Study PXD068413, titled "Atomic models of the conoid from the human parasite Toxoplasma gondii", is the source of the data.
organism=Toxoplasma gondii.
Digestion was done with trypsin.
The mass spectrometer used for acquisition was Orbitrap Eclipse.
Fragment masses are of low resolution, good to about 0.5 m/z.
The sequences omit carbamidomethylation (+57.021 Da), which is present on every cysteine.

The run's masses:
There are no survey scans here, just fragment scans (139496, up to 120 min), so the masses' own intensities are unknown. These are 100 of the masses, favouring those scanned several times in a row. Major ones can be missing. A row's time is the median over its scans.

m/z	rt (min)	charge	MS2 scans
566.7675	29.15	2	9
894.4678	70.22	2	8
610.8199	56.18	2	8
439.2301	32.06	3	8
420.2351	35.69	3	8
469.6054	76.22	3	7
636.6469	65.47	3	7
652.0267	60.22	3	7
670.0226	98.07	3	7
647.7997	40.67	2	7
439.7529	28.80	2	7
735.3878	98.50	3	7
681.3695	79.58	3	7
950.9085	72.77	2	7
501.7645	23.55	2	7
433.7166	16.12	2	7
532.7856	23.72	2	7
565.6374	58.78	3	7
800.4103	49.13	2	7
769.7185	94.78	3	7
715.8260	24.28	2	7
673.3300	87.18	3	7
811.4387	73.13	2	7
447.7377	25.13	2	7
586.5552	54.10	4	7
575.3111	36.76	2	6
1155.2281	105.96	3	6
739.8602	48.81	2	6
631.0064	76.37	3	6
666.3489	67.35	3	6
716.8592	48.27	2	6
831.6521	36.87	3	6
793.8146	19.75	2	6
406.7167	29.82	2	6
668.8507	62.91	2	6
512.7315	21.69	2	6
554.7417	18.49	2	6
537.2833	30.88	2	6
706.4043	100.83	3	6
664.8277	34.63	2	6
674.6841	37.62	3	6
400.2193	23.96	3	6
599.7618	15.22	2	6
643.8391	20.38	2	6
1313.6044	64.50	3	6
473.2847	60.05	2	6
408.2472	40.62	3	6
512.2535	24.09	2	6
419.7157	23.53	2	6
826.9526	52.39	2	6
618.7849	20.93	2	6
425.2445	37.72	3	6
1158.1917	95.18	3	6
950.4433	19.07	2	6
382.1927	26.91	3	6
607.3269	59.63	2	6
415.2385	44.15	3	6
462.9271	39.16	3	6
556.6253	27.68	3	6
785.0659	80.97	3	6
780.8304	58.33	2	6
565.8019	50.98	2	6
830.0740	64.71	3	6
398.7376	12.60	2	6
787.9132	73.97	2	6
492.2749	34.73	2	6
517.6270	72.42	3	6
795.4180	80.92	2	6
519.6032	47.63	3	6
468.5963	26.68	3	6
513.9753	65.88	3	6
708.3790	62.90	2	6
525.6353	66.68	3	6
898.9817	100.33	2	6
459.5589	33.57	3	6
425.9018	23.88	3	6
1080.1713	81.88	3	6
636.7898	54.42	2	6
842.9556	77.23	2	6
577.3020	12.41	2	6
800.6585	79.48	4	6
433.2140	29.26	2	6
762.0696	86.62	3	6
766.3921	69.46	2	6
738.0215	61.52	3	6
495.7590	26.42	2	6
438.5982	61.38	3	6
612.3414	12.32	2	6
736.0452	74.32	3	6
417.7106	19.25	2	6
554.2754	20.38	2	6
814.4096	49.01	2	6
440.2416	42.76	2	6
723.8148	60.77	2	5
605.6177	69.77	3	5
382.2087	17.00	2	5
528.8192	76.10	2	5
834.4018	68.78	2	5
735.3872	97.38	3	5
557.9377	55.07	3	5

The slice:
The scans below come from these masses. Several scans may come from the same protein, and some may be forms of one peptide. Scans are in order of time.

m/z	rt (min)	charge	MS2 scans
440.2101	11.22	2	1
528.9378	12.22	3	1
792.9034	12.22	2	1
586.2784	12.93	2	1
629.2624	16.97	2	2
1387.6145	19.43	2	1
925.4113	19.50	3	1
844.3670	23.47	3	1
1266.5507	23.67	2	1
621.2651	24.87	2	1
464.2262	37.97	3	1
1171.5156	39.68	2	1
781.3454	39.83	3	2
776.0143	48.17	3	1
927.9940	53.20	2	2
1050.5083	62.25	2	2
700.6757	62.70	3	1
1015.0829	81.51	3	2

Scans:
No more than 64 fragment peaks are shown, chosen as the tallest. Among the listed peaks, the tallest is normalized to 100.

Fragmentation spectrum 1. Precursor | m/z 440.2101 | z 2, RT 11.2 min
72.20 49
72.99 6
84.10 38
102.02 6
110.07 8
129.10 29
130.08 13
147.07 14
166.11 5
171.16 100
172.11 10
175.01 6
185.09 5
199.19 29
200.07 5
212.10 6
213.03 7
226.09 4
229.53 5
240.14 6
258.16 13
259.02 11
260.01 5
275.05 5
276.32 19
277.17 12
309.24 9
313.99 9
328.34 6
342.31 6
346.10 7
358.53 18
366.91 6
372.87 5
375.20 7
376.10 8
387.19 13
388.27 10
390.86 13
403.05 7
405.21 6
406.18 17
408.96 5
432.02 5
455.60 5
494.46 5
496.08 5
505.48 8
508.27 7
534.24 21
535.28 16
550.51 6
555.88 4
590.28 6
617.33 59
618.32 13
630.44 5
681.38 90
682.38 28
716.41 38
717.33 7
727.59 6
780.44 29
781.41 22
Best hit: VVM[Oxidation]EEEK
Reliability: 98%
Runners-up: none close
Explained peaks: 147.07 = y1 | 276.32 = y2 | 405.21 = y3 | 534.24 = y4 | 681.38 = y5 | 780.44 = y6 | 390.86 = y6 2+ | 199.19 = b2 | 129.10 = y1-H2O | 258.16 = y2-H2O | 387.19 = y3-H2O | 328.34 = b3-H2O | 171.16 = a2 | 682.38 = y5 isotope

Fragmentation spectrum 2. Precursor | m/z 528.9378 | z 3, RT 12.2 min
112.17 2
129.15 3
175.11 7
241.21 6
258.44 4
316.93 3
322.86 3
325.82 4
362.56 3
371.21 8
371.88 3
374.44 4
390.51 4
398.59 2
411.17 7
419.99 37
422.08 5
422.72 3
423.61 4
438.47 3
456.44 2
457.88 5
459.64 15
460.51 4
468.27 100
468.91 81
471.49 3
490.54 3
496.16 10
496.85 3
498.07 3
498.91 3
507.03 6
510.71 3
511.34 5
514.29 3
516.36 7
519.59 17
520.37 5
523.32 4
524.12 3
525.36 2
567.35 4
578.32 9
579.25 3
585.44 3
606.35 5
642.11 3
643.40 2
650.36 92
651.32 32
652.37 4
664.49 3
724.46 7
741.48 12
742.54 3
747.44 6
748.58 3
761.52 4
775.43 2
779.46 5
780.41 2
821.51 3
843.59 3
Best hit: TRYNDPPPQGAGRR
Reliability: 99%
Runners-up: none close
Explained peaks: 175.11 = y1 | 516.36 = y5 | 741.48 = y7 | 419.99 = y8 2+ | 468.27 = y9 2+ | 664.49 = y12 2+ | 650.36 = b5 | 747.44 = b6 | 422.72 = b7 2+ | 241.21 = b2-NH3 | 459.64 = y9-H2O 2+ or y9-NH3 2+ | 651.32 = b5 isotope | 748.58 = b6 isotope

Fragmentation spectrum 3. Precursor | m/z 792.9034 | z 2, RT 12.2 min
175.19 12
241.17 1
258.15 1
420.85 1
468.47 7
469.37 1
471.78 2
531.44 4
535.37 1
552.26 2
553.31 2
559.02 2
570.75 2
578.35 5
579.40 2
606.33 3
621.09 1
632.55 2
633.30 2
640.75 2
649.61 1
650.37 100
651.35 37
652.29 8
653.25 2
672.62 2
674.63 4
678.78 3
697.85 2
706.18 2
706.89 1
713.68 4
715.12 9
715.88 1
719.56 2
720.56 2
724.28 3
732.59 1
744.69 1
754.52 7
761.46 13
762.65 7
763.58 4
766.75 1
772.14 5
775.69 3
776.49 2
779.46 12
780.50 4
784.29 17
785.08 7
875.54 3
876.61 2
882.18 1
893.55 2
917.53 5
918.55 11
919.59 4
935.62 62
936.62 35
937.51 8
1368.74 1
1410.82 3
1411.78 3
Same neutral mass as scan 2, in a different charge state and at about the same time. The peaks in common include scan 2's b5, y1 and y9 2+.
Best hit: TRYNDPPPQGAGRR
Reliability: 90%
Runners-up: none close
Explained peaks: 175.19 = y1 | 935.62 = y9 | 468.47 = y9 2+ | 650.37 = b5 | 1410.82 = b13 | 917.53 = y9-H2O | 918.55 = y9-NH3 | 719.56 = a6 | 784.29 = parent-H2O 2+ | 651.35 = b5 isotope | 919.59 = y9-NH3 isotope | 936.62 = y9 isotope | 1411.78 = b13 isotope

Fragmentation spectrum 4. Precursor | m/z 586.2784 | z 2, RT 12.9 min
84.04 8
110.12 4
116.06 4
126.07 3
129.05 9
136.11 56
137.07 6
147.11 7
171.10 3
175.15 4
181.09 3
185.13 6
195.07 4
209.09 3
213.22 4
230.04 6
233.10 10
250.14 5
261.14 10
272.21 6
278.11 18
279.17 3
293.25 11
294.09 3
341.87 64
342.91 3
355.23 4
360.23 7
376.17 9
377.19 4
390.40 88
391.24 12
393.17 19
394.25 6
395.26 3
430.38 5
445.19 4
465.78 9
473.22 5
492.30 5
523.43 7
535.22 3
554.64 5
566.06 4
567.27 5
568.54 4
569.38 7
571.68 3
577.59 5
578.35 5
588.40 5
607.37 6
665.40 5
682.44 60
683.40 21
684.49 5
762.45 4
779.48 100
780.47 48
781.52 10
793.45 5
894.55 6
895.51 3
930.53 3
Best hit: YNDPPPQGAGR
Reliability: 99%
Runners-up: none close
Explained peaks: 175.15 = y1 | 360.23 = y4 | 293.25 = y6 2+ | 682.44 = y7 | 341.87 = y7 2+ | 779.48 = y8 | 390.40 = y8 2+ | 894.55 = y9 | 278.11 = b2 | 393.17 = b3 | 665.40 = y7-NH3 | 762.45 = y8-NH3 | 261.14 = b2-NH3 | 376.17 = b3-NH3 | 473.22 = b4-NH3 | 250.14 = a2 | 394.25 = b3 isotope | 683.40 = y7 isotope | 780.47 = y8 isotope | 895.51 = y9 isotope

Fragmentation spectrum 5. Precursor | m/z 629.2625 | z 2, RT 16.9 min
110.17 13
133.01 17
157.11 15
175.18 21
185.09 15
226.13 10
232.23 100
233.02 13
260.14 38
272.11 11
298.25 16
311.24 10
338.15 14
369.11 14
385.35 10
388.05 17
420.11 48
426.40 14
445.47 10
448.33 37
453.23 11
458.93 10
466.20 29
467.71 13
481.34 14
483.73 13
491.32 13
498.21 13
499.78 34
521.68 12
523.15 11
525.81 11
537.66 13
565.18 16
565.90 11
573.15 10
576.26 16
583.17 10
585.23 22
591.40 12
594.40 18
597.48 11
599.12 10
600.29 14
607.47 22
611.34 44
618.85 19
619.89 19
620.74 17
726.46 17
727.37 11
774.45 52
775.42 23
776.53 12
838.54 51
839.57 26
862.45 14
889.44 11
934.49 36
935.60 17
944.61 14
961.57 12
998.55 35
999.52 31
Best hit: CVCPM[Oxidation]GYQAR
Reliability: 98%
Runners-up: none close
Explained peaks: 175.18 = y1 | 594.40 = y5 | 838.54 = y7 | 998.55 = y8 | 499.78 = y8 2+ | 260.14 = b2 | 420.11 = b3 | 157.11 = y1-H2O | 133.01 = a1 | 232.23 = a2 | 839.57 = y7 isotope

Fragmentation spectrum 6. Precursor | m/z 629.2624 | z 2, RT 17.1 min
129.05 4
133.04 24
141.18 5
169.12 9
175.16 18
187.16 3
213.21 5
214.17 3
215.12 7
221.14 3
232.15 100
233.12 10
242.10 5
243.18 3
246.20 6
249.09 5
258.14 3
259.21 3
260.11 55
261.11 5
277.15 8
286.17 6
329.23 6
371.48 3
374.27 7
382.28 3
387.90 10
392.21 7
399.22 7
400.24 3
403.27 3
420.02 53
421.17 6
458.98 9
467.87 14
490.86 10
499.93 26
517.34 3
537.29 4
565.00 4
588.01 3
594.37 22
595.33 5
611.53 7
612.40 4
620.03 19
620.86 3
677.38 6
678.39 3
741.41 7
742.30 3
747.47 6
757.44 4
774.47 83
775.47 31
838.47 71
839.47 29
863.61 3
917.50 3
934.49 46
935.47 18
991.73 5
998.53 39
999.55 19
Same precursor as scan 5 and at about the same time. Shared peaks include that scan's b2, y1, y5, y7, y8 and y8 2+.
Best hit: CVCPM[Oxidation]GYQAR
Reliability: 99%
Runners-up: none close
Explained peaks: 175.16 = y1 | 246.20 = y2 | 374.27 = y3 | 537.29 = y4 | 594.37 = y5 | 741.41 = y6 | 838.47 = y7 | 998.53 = y8 | 499.93 = y8 2+ | 260.11 = b2 | 517.34 = b4 | 242.10 = b2-H2O | 133.04 = a1 | 232.15 = a2 | 392.21 = a3 | 420.02 = y7 2+ or b3 | 595.33 = y5 isotope | 742.30 = y6 isotope | 839.47 = y7 isotope | 999.55 = y8 isotope

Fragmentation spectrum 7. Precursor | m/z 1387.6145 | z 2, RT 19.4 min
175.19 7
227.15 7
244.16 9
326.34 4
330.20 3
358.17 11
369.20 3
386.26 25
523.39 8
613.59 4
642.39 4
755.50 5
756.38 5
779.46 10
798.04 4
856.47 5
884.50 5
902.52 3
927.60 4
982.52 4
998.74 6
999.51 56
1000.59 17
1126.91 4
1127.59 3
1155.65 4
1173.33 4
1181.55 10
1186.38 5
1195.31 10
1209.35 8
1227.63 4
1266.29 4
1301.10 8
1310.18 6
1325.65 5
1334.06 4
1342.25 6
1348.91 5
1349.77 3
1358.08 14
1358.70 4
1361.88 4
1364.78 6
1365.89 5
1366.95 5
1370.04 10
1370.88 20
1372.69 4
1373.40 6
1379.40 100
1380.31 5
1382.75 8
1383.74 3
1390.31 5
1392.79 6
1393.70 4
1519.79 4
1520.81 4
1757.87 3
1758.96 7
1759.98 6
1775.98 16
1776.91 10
Best hit: SRNPWNEDQQHGGLSCEQQHPGGR
Reliability: 99%
Runners-up: none close
Explained peaks: 175.19 = y1 | 386.26 = y4 | 523.39 = y5 | 779.46 = y7 | 1155.65 = y10 | 1325.65 = y12 | 1382.75 = y13 | 1519.79 = y14 | 1775.98 = y16 | 1209.35 = y21 2+ | 1266.29 = y22 2+ | 244.16 = b2 | 358.17 = b3 | 755.50 = b6 | 884.50 = b7 | 999.51 = b8 | 1127.59 = b9 | 1392.79 = b11 | 1195.31 = b20 2+ | 369.20 = y4-NH3 | 1757.87 = y16-H2O | 227.15 = b2-NH3 | 982.52 = b8-NH3 | 330.20 = a3 | 856.47 = a7 | 1227.63 = a10 | 1000.59 = b8 isotope | 1383.74 = y13 isotope | 1393.70 = b11 isotope | 1520.81 = y14 isotope | 1776.91 = y16 isotope

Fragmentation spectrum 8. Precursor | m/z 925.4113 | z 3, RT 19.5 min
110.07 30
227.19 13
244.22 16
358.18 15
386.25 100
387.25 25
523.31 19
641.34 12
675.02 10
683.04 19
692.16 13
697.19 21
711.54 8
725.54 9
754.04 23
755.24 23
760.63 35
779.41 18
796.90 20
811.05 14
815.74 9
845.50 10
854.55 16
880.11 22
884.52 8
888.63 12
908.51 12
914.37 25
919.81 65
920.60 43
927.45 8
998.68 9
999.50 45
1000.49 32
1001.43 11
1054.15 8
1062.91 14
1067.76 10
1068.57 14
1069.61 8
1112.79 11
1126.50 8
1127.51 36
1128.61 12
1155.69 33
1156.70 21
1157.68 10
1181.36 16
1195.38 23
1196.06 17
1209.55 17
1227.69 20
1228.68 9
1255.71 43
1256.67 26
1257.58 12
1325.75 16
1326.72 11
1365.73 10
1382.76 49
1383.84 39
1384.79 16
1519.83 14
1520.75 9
The same neutral mass as scan 7, at another charge and at about the same time. The peaks in common include scan 7's b20 2+, y4, y5, y7, y10, y12, y13 and y14.
Best hit: SRNPWNEDQQHGGLSCEQQHPGGR
Reliability: 99%
Runners-up: none close
Explained peaks: 386.25 = y4 | 523.31 = y5 | 779.41 = y7 | 908.51 = y8 | 1068.57 = y9 | 1155.69 = y10 | 1325.75 = y12 | 1382.76 = y13 | 692.16 = y13 2+ | 1519.83 = y14 | 760.63 = y14 2+ | 888.63 = y16 2+ | 1067.76 = y19 2+ | 244.22 = b2 | 358.18 = b3 | 641.34 = b5 | 884.52 = b7 | 999.50 = b8 | 1127.51 = b9 | 1255.71 = b10 | 697.19 = b11 2+ | 725.54 = b12 2+ | 754.04 = b13 2+ | 998.68 = b17 2+ | 1062.91 = b18 2+ | 1126.50 = b19 2+ | 1195.38 = b20 2+ | 683.04 = y13-H2O 2+ | 227.19 = b2-NH3 | 1227.69 = a10 | 919.81 = parent-H2O 3+ | 110.07 = immonium H | 387.25 = y4 isotope | 1000.49 = b8 isotope | 1069.61 = y9 isotope | 1128.61 = b9 isotope | 1156.70 = y10 isotope | 1256.67 = b10 isotope | 1326.72 = y12 isotope | 1383.84 = y13 isotope | 1520.75 = y14 isotope

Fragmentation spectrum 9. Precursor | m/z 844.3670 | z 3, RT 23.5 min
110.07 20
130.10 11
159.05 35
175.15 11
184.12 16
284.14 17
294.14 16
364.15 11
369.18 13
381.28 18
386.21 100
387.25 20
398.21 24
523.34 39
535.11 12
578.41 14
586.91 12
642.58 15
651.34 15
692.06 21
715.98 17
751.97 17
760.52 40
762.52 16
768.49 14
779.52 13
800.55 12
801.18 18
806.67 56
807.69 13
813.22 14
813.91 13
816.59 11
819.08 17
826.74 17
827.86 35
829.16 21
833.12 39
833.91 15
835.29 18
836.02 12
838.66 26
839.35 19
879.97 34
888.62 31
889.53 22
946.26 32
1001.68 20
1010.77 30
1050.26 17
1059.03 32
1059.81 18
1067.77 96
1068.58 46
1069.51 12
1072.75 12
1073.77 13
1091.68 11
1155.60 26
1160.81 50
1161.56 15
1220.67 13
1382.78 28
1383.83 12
Compared with scan 8, this peptide measures about 243.13 Da lighter. Shared peaks include scan 8's y7, y9, y10, y13, y13 2+, y14 2+, y16 2+ and y19 2+. Moved by the same mass, divided by the ion's charge: that scan's b5 to 398.21 (b3 here), b20 2+ to 1073.77 (b18 2+ here).
Best hit: NPWNEDQQHGGLSCEQQHPGGR
Reliability: 99%
Runners-up: none close
Explained peaks: 175.15 = y1 | 386.21 = y4 | 523.34 = y5 | 651.34 = y6 | 779.52 = y7 | 1068.58 = y9 | 535.11 = y9 2+ | 1155.60 = y10 | 578.41 = y10 2+ | 1382.78 = y13 | 692.06 = y13 2+ | 760.52 = y14 2+ | 888.62 = y16 2+ | 946.26 = y17 2+ | 1010.77 = y18 2+ | 1067.77 = y19 2+ | 1160.81 = y20 2+ | 806.67 = y21 3+ | 398.21 = b3 | 1073.77 = b18 2+ | 1001.68 = y18-H2O 2+ | 381.28 = b3-NH3 | 184.12 = a2 | 838.66 = parent-H2O 3+ | 110.07 = immonium H | 159.05 = immonium W | 387.25 = y4 isotope | 1069.51 = y9 isotope | 1383.83 = y13 isotope

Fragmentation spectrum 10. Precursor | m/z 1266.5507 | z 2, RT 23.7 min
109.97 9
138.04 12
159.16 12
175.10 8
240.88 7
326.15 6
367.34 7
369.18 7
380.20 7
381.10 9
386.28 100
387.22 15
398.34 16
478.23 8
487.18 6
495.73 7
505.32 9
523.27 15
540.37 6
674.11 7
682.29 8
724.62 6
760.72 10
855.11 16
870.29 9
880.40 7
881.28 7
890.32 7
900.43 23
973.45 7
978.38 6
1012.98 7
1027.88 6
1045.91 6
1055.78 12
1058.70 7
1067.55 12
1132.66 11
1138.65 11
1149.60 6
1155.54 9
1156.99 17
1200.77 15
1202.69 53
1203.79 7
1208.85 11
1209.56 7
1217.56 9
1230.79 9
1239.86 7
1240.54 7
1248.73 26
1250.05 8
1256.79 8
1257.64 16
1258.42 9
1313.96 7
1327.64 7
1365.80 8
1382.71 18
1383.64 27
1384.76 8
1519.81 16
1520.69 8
Best hit: NPWNEDQQHGGLSCEQQHPGGR as its M+1 isotope
Reliability: 90%
Runners-up: none close
Explained peaks: 175.10 = y1 | 386.28 = y4 | 523.27 = y5 | 1155.54 = y10 | 1382.71 = y13 | 1519.81 = y14 | 760.72 = y14 2+ | 1067.55 = y19 2+ | 398.34 = b3 | 1149.60 = b9 | 369.18 = y4-NH3 | 505.32 = y5-H2O | 1138.65 = y10-NH3 | 1365.80 = y13-NH3 | 1058.70 = y19-H2O 2+ | 380.20 = b3-H2O | 381.10 = b3-NH3 | 1132.66 = b9-NH3 | 109.97 = immonium H | 159.16 = immonium W | 387.22 = y4 isotope | 1520.69 = y14 isotope

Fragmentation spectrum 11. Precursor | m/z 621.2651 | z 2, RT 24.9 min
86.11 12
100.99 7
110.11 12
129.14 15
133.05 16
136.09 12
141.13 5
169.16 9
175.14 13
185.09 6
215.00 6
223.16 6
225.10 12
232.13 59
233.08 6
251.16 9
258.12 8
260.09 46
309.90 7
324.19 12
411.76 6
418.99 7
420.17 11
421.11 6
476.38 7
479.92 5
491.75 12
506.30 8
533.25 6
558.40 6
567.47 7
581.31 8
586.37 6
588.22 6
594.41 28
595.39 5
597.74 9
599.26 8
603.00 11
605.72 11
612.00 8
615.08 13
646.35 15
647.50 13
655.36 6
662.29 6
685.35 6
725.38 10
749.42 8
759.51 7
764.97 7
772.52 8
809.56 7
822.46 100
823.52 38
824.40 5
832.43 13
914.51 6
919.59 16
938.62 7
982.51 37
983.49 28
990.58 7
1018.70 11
Compared with scan 6, the neutral mass is about 15.99 Da lighter. Shared peaks include scan 6's b2, y1 and y5. Shifted by that mass, divided by the ion's charge: scan 6's y6 to 725.38, y7 to 822.46, y8 to 982.51, y8 2+ to 491.75.
Best hit: CVCPMGYQAR
Reliability: 98%
Runners-up: none close
Explained peaks: 175.14 = y1 | 594.41 = y5 | 725.38 = y6 | 822.46 = y7 | 411.76 = y7 2+ | 982.51 = y8 | 491.75 = y8 2+ | 260.09 = b2 | 420.17 = b3 | 133.05 = a1 | 232.13 = a2 | 136.09 = immonium Y | 595.39 = y5 isotope | 823.52 = y7 isotope | 983.49 = y8 isotope

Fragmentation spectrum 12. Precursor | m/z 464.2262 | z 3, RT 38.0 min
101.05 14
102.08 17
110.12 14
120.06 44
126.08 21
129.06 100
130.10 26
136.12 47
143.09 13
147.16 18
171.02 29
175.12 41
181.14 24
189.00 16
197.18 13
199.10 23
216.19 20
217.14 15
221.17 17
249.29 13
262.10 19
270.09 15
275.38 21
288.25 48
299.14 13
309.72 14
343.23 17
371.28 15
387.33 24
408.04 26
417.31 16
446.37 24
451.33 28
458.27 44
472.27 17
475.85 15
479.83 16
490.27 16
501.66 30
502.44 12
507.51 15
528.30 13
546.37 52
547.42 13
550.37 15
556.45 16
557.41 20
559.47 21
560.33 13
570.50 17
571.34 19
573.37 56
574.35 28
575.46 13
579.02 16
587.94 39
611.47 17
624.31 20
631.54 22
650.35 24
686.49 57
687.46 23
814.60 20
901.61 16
Best hit: TCVEQGGLEEIR
Reliability: 99%
Runners-up: none close
Explained peaks: 175.12 = y1 | 288.25 = y2 | 417.31 = y3 | 546.37 = y4 | 387.33 = y7 2+ | 901.61 = y8 | 451.33 = y8 2+ | 262.10 = b2 | 490.27 = b4 | 528.30 = y4-H2O | 343.23 = b3-H2O | 472.27 = b4-H2O | 458.27 = parent-H2O 3+ | 547.42 = y4 isotope

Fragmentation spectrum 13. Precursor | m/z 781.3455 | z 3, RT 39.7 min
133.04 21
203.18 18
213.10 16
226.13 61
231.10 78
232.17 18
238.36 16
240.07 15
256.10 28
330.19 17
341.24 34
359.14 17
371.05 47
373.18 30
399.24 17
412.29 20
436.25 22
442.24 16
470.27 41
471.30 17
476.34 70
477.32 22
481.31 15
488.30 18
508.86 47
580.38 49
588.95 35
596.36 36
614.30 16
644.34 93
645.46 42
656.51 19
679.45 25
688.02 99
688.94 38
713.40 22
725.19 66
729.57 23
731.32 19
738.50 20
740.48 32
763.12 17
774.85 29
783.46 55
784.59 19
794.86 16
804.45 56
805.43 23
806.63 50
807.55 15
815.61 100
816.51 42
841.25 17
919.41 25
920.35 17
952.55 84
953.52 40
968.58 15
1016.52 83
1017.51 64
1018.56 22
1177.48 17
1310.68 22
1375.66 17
Best hit: TEVSAPQPGTPTCPDCPAPM[Oxidation]GR
Reliability: 99%
Runners-up: none close
Explained peaks: 232.17 = y2 | 476.34 = y4 | 644.34 = y6 | 804.45 = y7 | 919.41 = y8 | 1016.52 = y9 | 508.86 = y9 2+ | 588.95 = y10 2+ | 688.02 = y12 2+ | 738.50 = y13 2+ | 815.61 = y15 2+ | 231.10 = b2 | 330.19 = b3 | 488.30 = b5 | 713.40 = b7 | 968.58 = b10 | 729.57 = y13-H2O 2+ | 213.10 = b2-H2O | 399.24 = b4-H2O | 470.27 = b5-H2O | 203.18 = a2 | 471.30 = b5-H2O isotope | 477.32 = y4 isotope | 645.46 = y6 isotope | 805.43 = y7 isotope | 920.35 = y8 isotope | 1017.51 = y9 isotope

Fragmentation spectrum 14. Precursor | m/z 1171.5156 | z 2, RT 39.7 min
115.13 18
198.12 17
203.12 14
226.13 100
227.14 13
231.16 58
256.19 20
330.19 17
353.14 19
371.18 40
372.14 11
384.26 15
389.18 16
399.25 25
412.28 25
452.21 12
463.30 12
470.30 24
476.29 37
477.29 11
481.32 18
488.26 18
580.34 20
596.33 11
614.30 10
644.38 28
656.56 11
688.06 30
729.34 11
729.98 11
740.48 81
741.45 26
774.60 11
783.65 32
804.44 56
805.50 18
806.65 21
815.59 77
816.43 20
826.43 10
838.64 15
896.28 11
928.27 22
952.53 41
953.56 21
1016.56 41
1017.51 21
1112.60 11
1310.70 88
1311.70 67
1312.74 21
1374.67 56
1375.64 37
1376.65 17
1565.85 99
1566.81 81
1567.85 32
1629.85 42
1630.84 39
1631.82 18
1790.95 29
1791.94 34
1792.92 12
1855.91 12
Same neutral mass as scan 13, in a different charge state and at about the same time. The peaks in common include that scan's b3, b5, y4, y6, y7, y9, y12 2+ and y15 2+.
Best hit: TEVSAPQPGTPTCPDCPAPM[Oxidation]GR
Reliability: 90%
Runners-up: none close
Explained peaks: 476.29 = y4 | 644.38 = y6 | 804.44 = y7 | 1016.56 = y9 | 1374.67 = y12 | 688.06 = y12 2+ | 1629.85 = y15 | 815.59 = y15 2+ | 928.27 = y17 2+ | 231.16 = b2 | 330.19 = b3 | 488.26 = b5 | 729.34 = y13-H2O 2+ | 806.65 = y15-H2O 2+ | 399.25 = b4-H2O | 470.30 = b5-H2O | 203.12 = a2 | 477.29 = y4 isotope | 805.50 = y7 isotope | 1017.51 = y9 isotope | 1375.64 = y12 isotope | 1630.84 = y15 isotope

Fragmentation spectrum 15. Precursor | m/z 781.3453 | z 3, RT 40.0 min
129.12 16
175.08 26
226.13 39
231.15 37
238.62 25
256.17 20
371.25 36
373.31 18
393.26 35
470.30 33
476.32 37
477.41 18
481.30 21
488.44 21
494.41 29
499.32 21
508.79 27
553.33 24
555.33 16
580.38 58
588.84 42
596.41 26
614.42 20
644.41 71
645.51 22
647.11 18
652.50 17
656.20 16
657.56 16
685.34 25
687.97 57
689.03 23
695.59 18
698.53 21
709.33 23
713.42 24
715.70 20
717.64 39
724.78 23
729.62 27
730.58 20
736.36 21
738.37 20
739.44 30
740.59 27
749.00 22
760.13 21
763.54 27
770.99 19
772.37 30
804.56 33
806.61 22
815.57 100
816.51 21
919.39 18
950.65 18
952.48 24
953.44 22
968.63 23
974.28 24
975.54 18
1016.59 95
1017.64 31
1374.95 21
The same precursor as scan 13 and at about the same time. The peaks in common include scan 13's y7, y8, y9, y9 2+, y10 2+, y12 2+, y13 2+ and y15 2+.
Best hit: TEVSAPQPGTPTCPDCPAPM[Oxidation]GR
Reliability: 99%
Runners-up: none close
Explained peaks: 175.08 = y1 | 476.32 = y4 | 644.41 = y6 | 804.56 = y7 | 919.39 = y8 | 1016.59 = y9 | 508.79 = y9 2+ | 588.84 = y10 2+ | 687.97 = y12 2+ | 738.37 = y13 2+ | 815.57 = y15 2+ | 231.15 = b2 | 488.44 = b5 | 713.42 = b7 | 968.63 = b10 | 806.61 = y15-H2O 2+ | 470.30 = b5-H2O | 950.65 = b10-H2O | 645.51 = y6 isotope | 1017.64 = y9 isotope

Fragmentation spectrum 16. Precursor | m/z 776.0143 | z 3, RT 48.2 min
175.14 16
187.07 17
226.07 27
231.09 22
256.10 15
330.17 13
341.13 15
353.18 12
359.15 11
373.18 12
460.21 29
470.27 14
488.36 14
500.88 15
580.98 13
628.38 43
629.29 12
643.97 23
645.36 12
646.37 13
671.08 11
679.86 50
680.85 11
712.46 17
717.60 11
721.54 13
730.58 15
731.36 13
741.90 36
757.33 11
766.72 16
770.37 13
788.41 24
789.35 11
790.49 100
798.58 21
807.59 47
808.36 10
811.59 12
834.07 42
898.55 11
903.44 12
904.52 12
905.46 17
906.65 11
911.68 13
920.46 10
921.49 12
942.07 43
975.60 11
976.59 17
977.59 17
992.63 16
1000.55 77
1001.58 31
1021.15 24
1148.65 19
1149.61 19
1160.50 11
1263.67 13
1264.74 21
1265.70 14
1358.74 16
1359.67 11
Compared with scan 15, the neutral mass is about 15.99 Da lighter. Recurring here: that scan's b2, b5 and y1. Moved by the same mass: scan 15's y4 to 460.21, y6 to 628.38, y7 to 788.41, y8 to 903.44, y9 to 1000.55.
Best hit: TEVSAPQPGTPTCPDCPAPMGR
Reliability: 99%
Runners-up: none close
Explained peaks: 175.14 = y1 | 460.21 = y4 | 628.38 = y6 | 788.41 = y7 | 903.44 = y8 | 1000.55 = y9 | 500.88 = y9 2+ | 1160.50 = y10 | 580.98 = y10 2+ | 1358.74 = y12 | 679.86 = y12 2+ | 730.58 = y13 2+ | 807.59 = y15 2+ | 231.09 = b2 | 330.17 = b3 | 488.36 = b5 | 712.46 = b14 2+ | 898.55 = b17 2+ | 721.54 = y13-H2O 2+ | 470.27 = b5-H2O | 1148.65 = b12-H2O | 629.29 = y6 isotope | 789.35 = y7 isotope | 1001.58 = y9 isotope | 1359.67 = y12 isotope

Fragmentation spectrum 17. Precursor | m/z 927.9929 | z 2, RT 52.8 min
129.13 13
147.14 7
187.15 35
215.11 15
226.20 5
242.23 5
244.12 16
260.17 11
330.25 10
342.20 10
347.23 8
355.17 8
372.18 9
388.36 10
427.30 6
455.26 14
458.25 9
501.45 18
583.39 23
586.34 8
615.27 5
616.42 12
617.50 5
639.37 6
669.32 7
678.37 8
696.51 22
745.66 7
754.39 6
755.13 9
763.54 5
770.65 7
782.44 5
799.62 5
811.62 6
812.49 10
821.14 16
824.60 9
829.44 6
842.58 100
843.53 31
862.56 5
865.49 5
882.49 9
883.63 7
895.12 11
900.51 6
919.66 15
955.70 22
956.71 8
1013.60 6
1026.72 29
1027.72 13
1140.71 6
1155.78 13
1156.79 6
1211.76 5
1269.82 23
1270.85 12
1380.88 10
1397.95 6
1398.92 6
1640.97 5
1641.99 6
Best hit: TIDQQNEALPEDLKIK
Reliability: 99%
Runners-up: none close
Explained peaks: 147.14 = y1 | 260.17 = y2 | 388.36 = y3 | 501.45 = y4 | 616.42 = y5 | 745.66 = y6 | 842.58 = y7 | 955.70 = y8 | 1026.72 = y9 | 1155.78 = y10 | 1269.82 = y11 | 1397.95 = y12 | 763.54 = y13 2+ | 1640.97 = y14 | 821.14 = y14 2+ | 215.11 = b2 | 330.25 = b3 | 458.25 = b4 | 586.34 = b5 | 829.44 = b7 | 900.51 = b8 | 1013.60 = b9 | 129.13 = y1-H2O | 242.23 = y2-H2O | 824.60 = y7-H2O | 1380.88 = y12-NH3 | 812.49 = b7-NH3 | 882.49 = b8-H2O | 187.15 = a2 | 1211.76 = a11 | 617.50 = y5 isotope | 843.53 = y7 isotope | 956.71 = y8 isotope | 1027.72 = y9 isotope | 1156.79 = y10 isotope | 1270.85 = y11 isotope | 1398.92 = y12 isotope | 1641.99 = y14 isotope

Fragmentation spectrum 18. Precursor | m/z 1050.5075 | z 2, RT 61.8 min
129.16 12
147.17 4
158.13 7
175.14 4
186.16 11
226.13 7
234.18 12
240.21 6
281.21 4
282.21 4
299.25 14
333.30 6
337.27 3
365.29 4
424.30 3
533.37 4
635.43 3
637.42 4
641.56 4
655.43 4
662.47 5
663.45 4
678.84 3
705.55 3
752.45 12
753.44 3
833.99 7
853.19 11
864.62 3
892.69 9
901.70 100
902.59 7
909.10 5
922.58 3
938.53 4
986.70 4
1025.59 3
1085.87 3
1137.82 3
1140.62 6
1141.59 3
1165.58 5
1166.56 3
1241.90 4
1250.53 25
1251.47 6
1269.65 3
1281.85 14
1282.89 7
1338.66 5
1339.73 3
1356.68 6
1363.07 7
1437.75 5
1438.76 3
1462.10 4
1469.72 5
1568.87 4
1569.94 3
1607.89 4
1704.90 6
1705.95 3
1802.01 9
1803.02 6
Best hit: NALPPGLGSQN[Deamidated]GESDESLVSK
Reliability: 90%
Runners-up: none close
Explained peaks: 147.17 = y1 | 234.18 = y2 | 333.30 = y3 | 662.47 = y6 | 864.62 = y8 | 1165.58 = y11 | 1437.75 = y14 | 1607.89 = y16 | 1704.90 = y17 | 853.19 = y17 2+ | 1802.01 = y18 | 901.70 = y18 2+ | 186.16 = b2 | 299.25 = b3 | 663.45 = b7 | 1438.76 = b15 | 129.16 = y1-H2O | 892.69 = y18-H2O 2+ | 281.21 = b3-H2O | 282.21 = b3-NH3 | 158.13 = a2 | 635.43 = a7 | 1166.56 = y11 isotope | 1705.95 = y17 isotope | 1803.02 = y18 isotope

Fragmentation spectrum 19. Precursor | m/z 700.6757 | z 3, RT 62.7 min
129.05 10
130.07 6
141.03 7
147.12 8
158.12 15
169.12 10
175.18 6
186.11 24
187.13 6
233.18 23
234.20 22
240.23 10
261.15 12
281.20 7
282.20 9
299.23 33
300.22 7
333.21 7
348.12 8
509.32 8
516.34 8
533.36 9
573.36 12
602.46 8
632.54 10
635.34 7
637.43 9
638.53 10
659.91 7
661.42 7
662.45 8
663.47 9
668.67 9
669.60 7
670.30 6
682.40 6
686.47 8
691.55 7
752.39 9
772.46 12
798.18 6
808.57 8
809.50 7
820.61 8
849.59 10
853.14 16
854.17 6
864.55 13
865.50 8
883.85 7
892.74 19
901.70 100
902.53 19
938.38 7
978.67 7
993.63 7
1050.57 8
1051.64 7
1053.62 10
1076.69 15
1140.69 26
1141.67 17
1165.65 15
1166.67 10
The same neutral mass as scan 18, in a different charge state. The peaks in common include that scan's y1, y2, y3, y6, y8, y11, y17 2+ and y18 2+.
Best hit: NALPPGLGSQN[Deamidated]GESDESLVSK
Reliability: 95%
Runners-up: none close
Explained peaks: 147.12 = y1 | 234.20 = y2 | 333.21 = y3 | 533.36 = y5 | 662.45 = y6 | 864.55 = y8 | 1165.65 = y11 | 853.14 = y17 2+ | 901.70 = y18 2+ | 186.11 = b2 | 299.23 = b3 | 663.47 = b7 | 129.05 = y1-H2O | 516.34 = y5-NH3 | 638.53 = y12-H2O 2+ | 169.12 = b2-NH3 | 281.20 = b3-H2O | 282.20 = b3-NH3 | 158.12 = a2 | 1050.57 = y10 or b11 | 865.50 = y8 isotope | 1166.67 = y11 isotope

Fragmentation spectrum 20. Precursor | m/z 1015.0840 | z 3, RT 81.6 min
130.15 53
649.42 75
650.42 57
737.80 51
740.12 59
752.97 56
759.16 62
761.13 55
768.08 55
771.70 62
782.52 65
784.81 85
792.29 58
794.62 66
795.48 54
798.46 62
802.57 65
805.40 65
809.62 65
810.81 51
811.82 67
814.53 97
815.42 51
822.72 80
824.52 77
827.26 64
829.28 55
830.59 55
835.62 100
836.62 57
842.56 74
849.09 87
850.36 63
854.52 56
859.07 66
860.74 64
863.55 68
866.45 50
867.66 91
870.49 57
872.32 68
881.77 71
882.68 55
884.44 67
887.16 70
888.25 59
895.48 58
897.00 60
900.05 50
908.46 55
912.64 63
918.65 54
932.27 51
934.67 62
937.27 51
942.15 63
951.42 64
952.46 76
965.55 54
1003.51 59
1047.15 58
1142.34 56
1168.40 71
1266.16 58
Best hit: NVEYEPCSYPACGASCTYVWSDWNK
Reliability: 90%
Runners-up: none close
Explained peaks: 649.42 = y5 | 835.62 = y6 | 934.67 = y7 | 759.16 = y12 2+ | 867.66 = y14 2+ | 951.42 = y16 2+ | 1142.34 = b9 | 836.62 = y6 isotope

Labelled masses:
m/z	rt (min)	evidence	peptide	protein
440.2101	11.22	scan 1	VVM[Oxidation]EEEK	MIC2
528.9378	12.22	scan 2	TRYNDPPPQGAGRR	MIC2
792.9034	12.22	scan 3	TRYNDPPPQGAGRR	MIC2
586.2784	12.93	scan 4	YNDPPPQGAGR	MIC2
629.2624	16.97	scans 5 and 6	CVCPM[Oxidation]GYQAR	MIC2
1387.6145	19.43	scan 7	SRNPWNEDQQHGGLSCEQQHPGGR	MIC2
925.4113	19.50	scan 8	SRNPWNEDQQHGGLSCEQQHPGGR	MIC2
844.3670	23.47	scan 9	NPWNEDQQHGGLSCEQQHPGGR	MIC2
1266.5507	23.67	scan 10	NPWNEDQQHGGLSCEQQHPGGR as its M+1 isotope	MIC2
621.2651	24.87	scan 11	CVCPMGYQAR	MIC2
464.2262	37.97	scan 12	TCVEQGGLEEIR	MIC2
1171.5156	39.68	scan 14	TEVSAPQPGTPTCPDCPAPM[Oxidation]GR	MIC2
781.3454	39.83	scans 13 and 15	TEVSAPQPGTPTCPDCPAPM[Oxidation]GR	MIC2
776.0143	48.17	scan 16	TEVSAPQPGTPTCPDCPAPMGR	MIC2
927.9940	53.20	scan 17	TIDQQNEALPEDLKIK	MIC2
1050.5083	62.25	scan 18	NALPPGLGSQN[Deamidated]GESDESLVSK	MIC2
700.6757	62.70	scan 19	NALPPGLGSQN[Deamidated]GESDESLVSK	MIC2
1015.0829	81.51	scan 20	NVEYEPCSYPACGASCTYVWSDWNK	MIC2

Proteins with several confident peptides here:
- Scans 1, 2, 3, 4, 5, 6, 7, 8, 9, 10, 11, 12, 13, 14, 15, 16, 17, 18, 19 and 20: 11 peptides of Microneme protein MIC2 (MIC2, S8F9G8). These scans cover residues 296-329, 365-378, 429-449, 494-517, 569-619 and 748-754 of its 769 residues.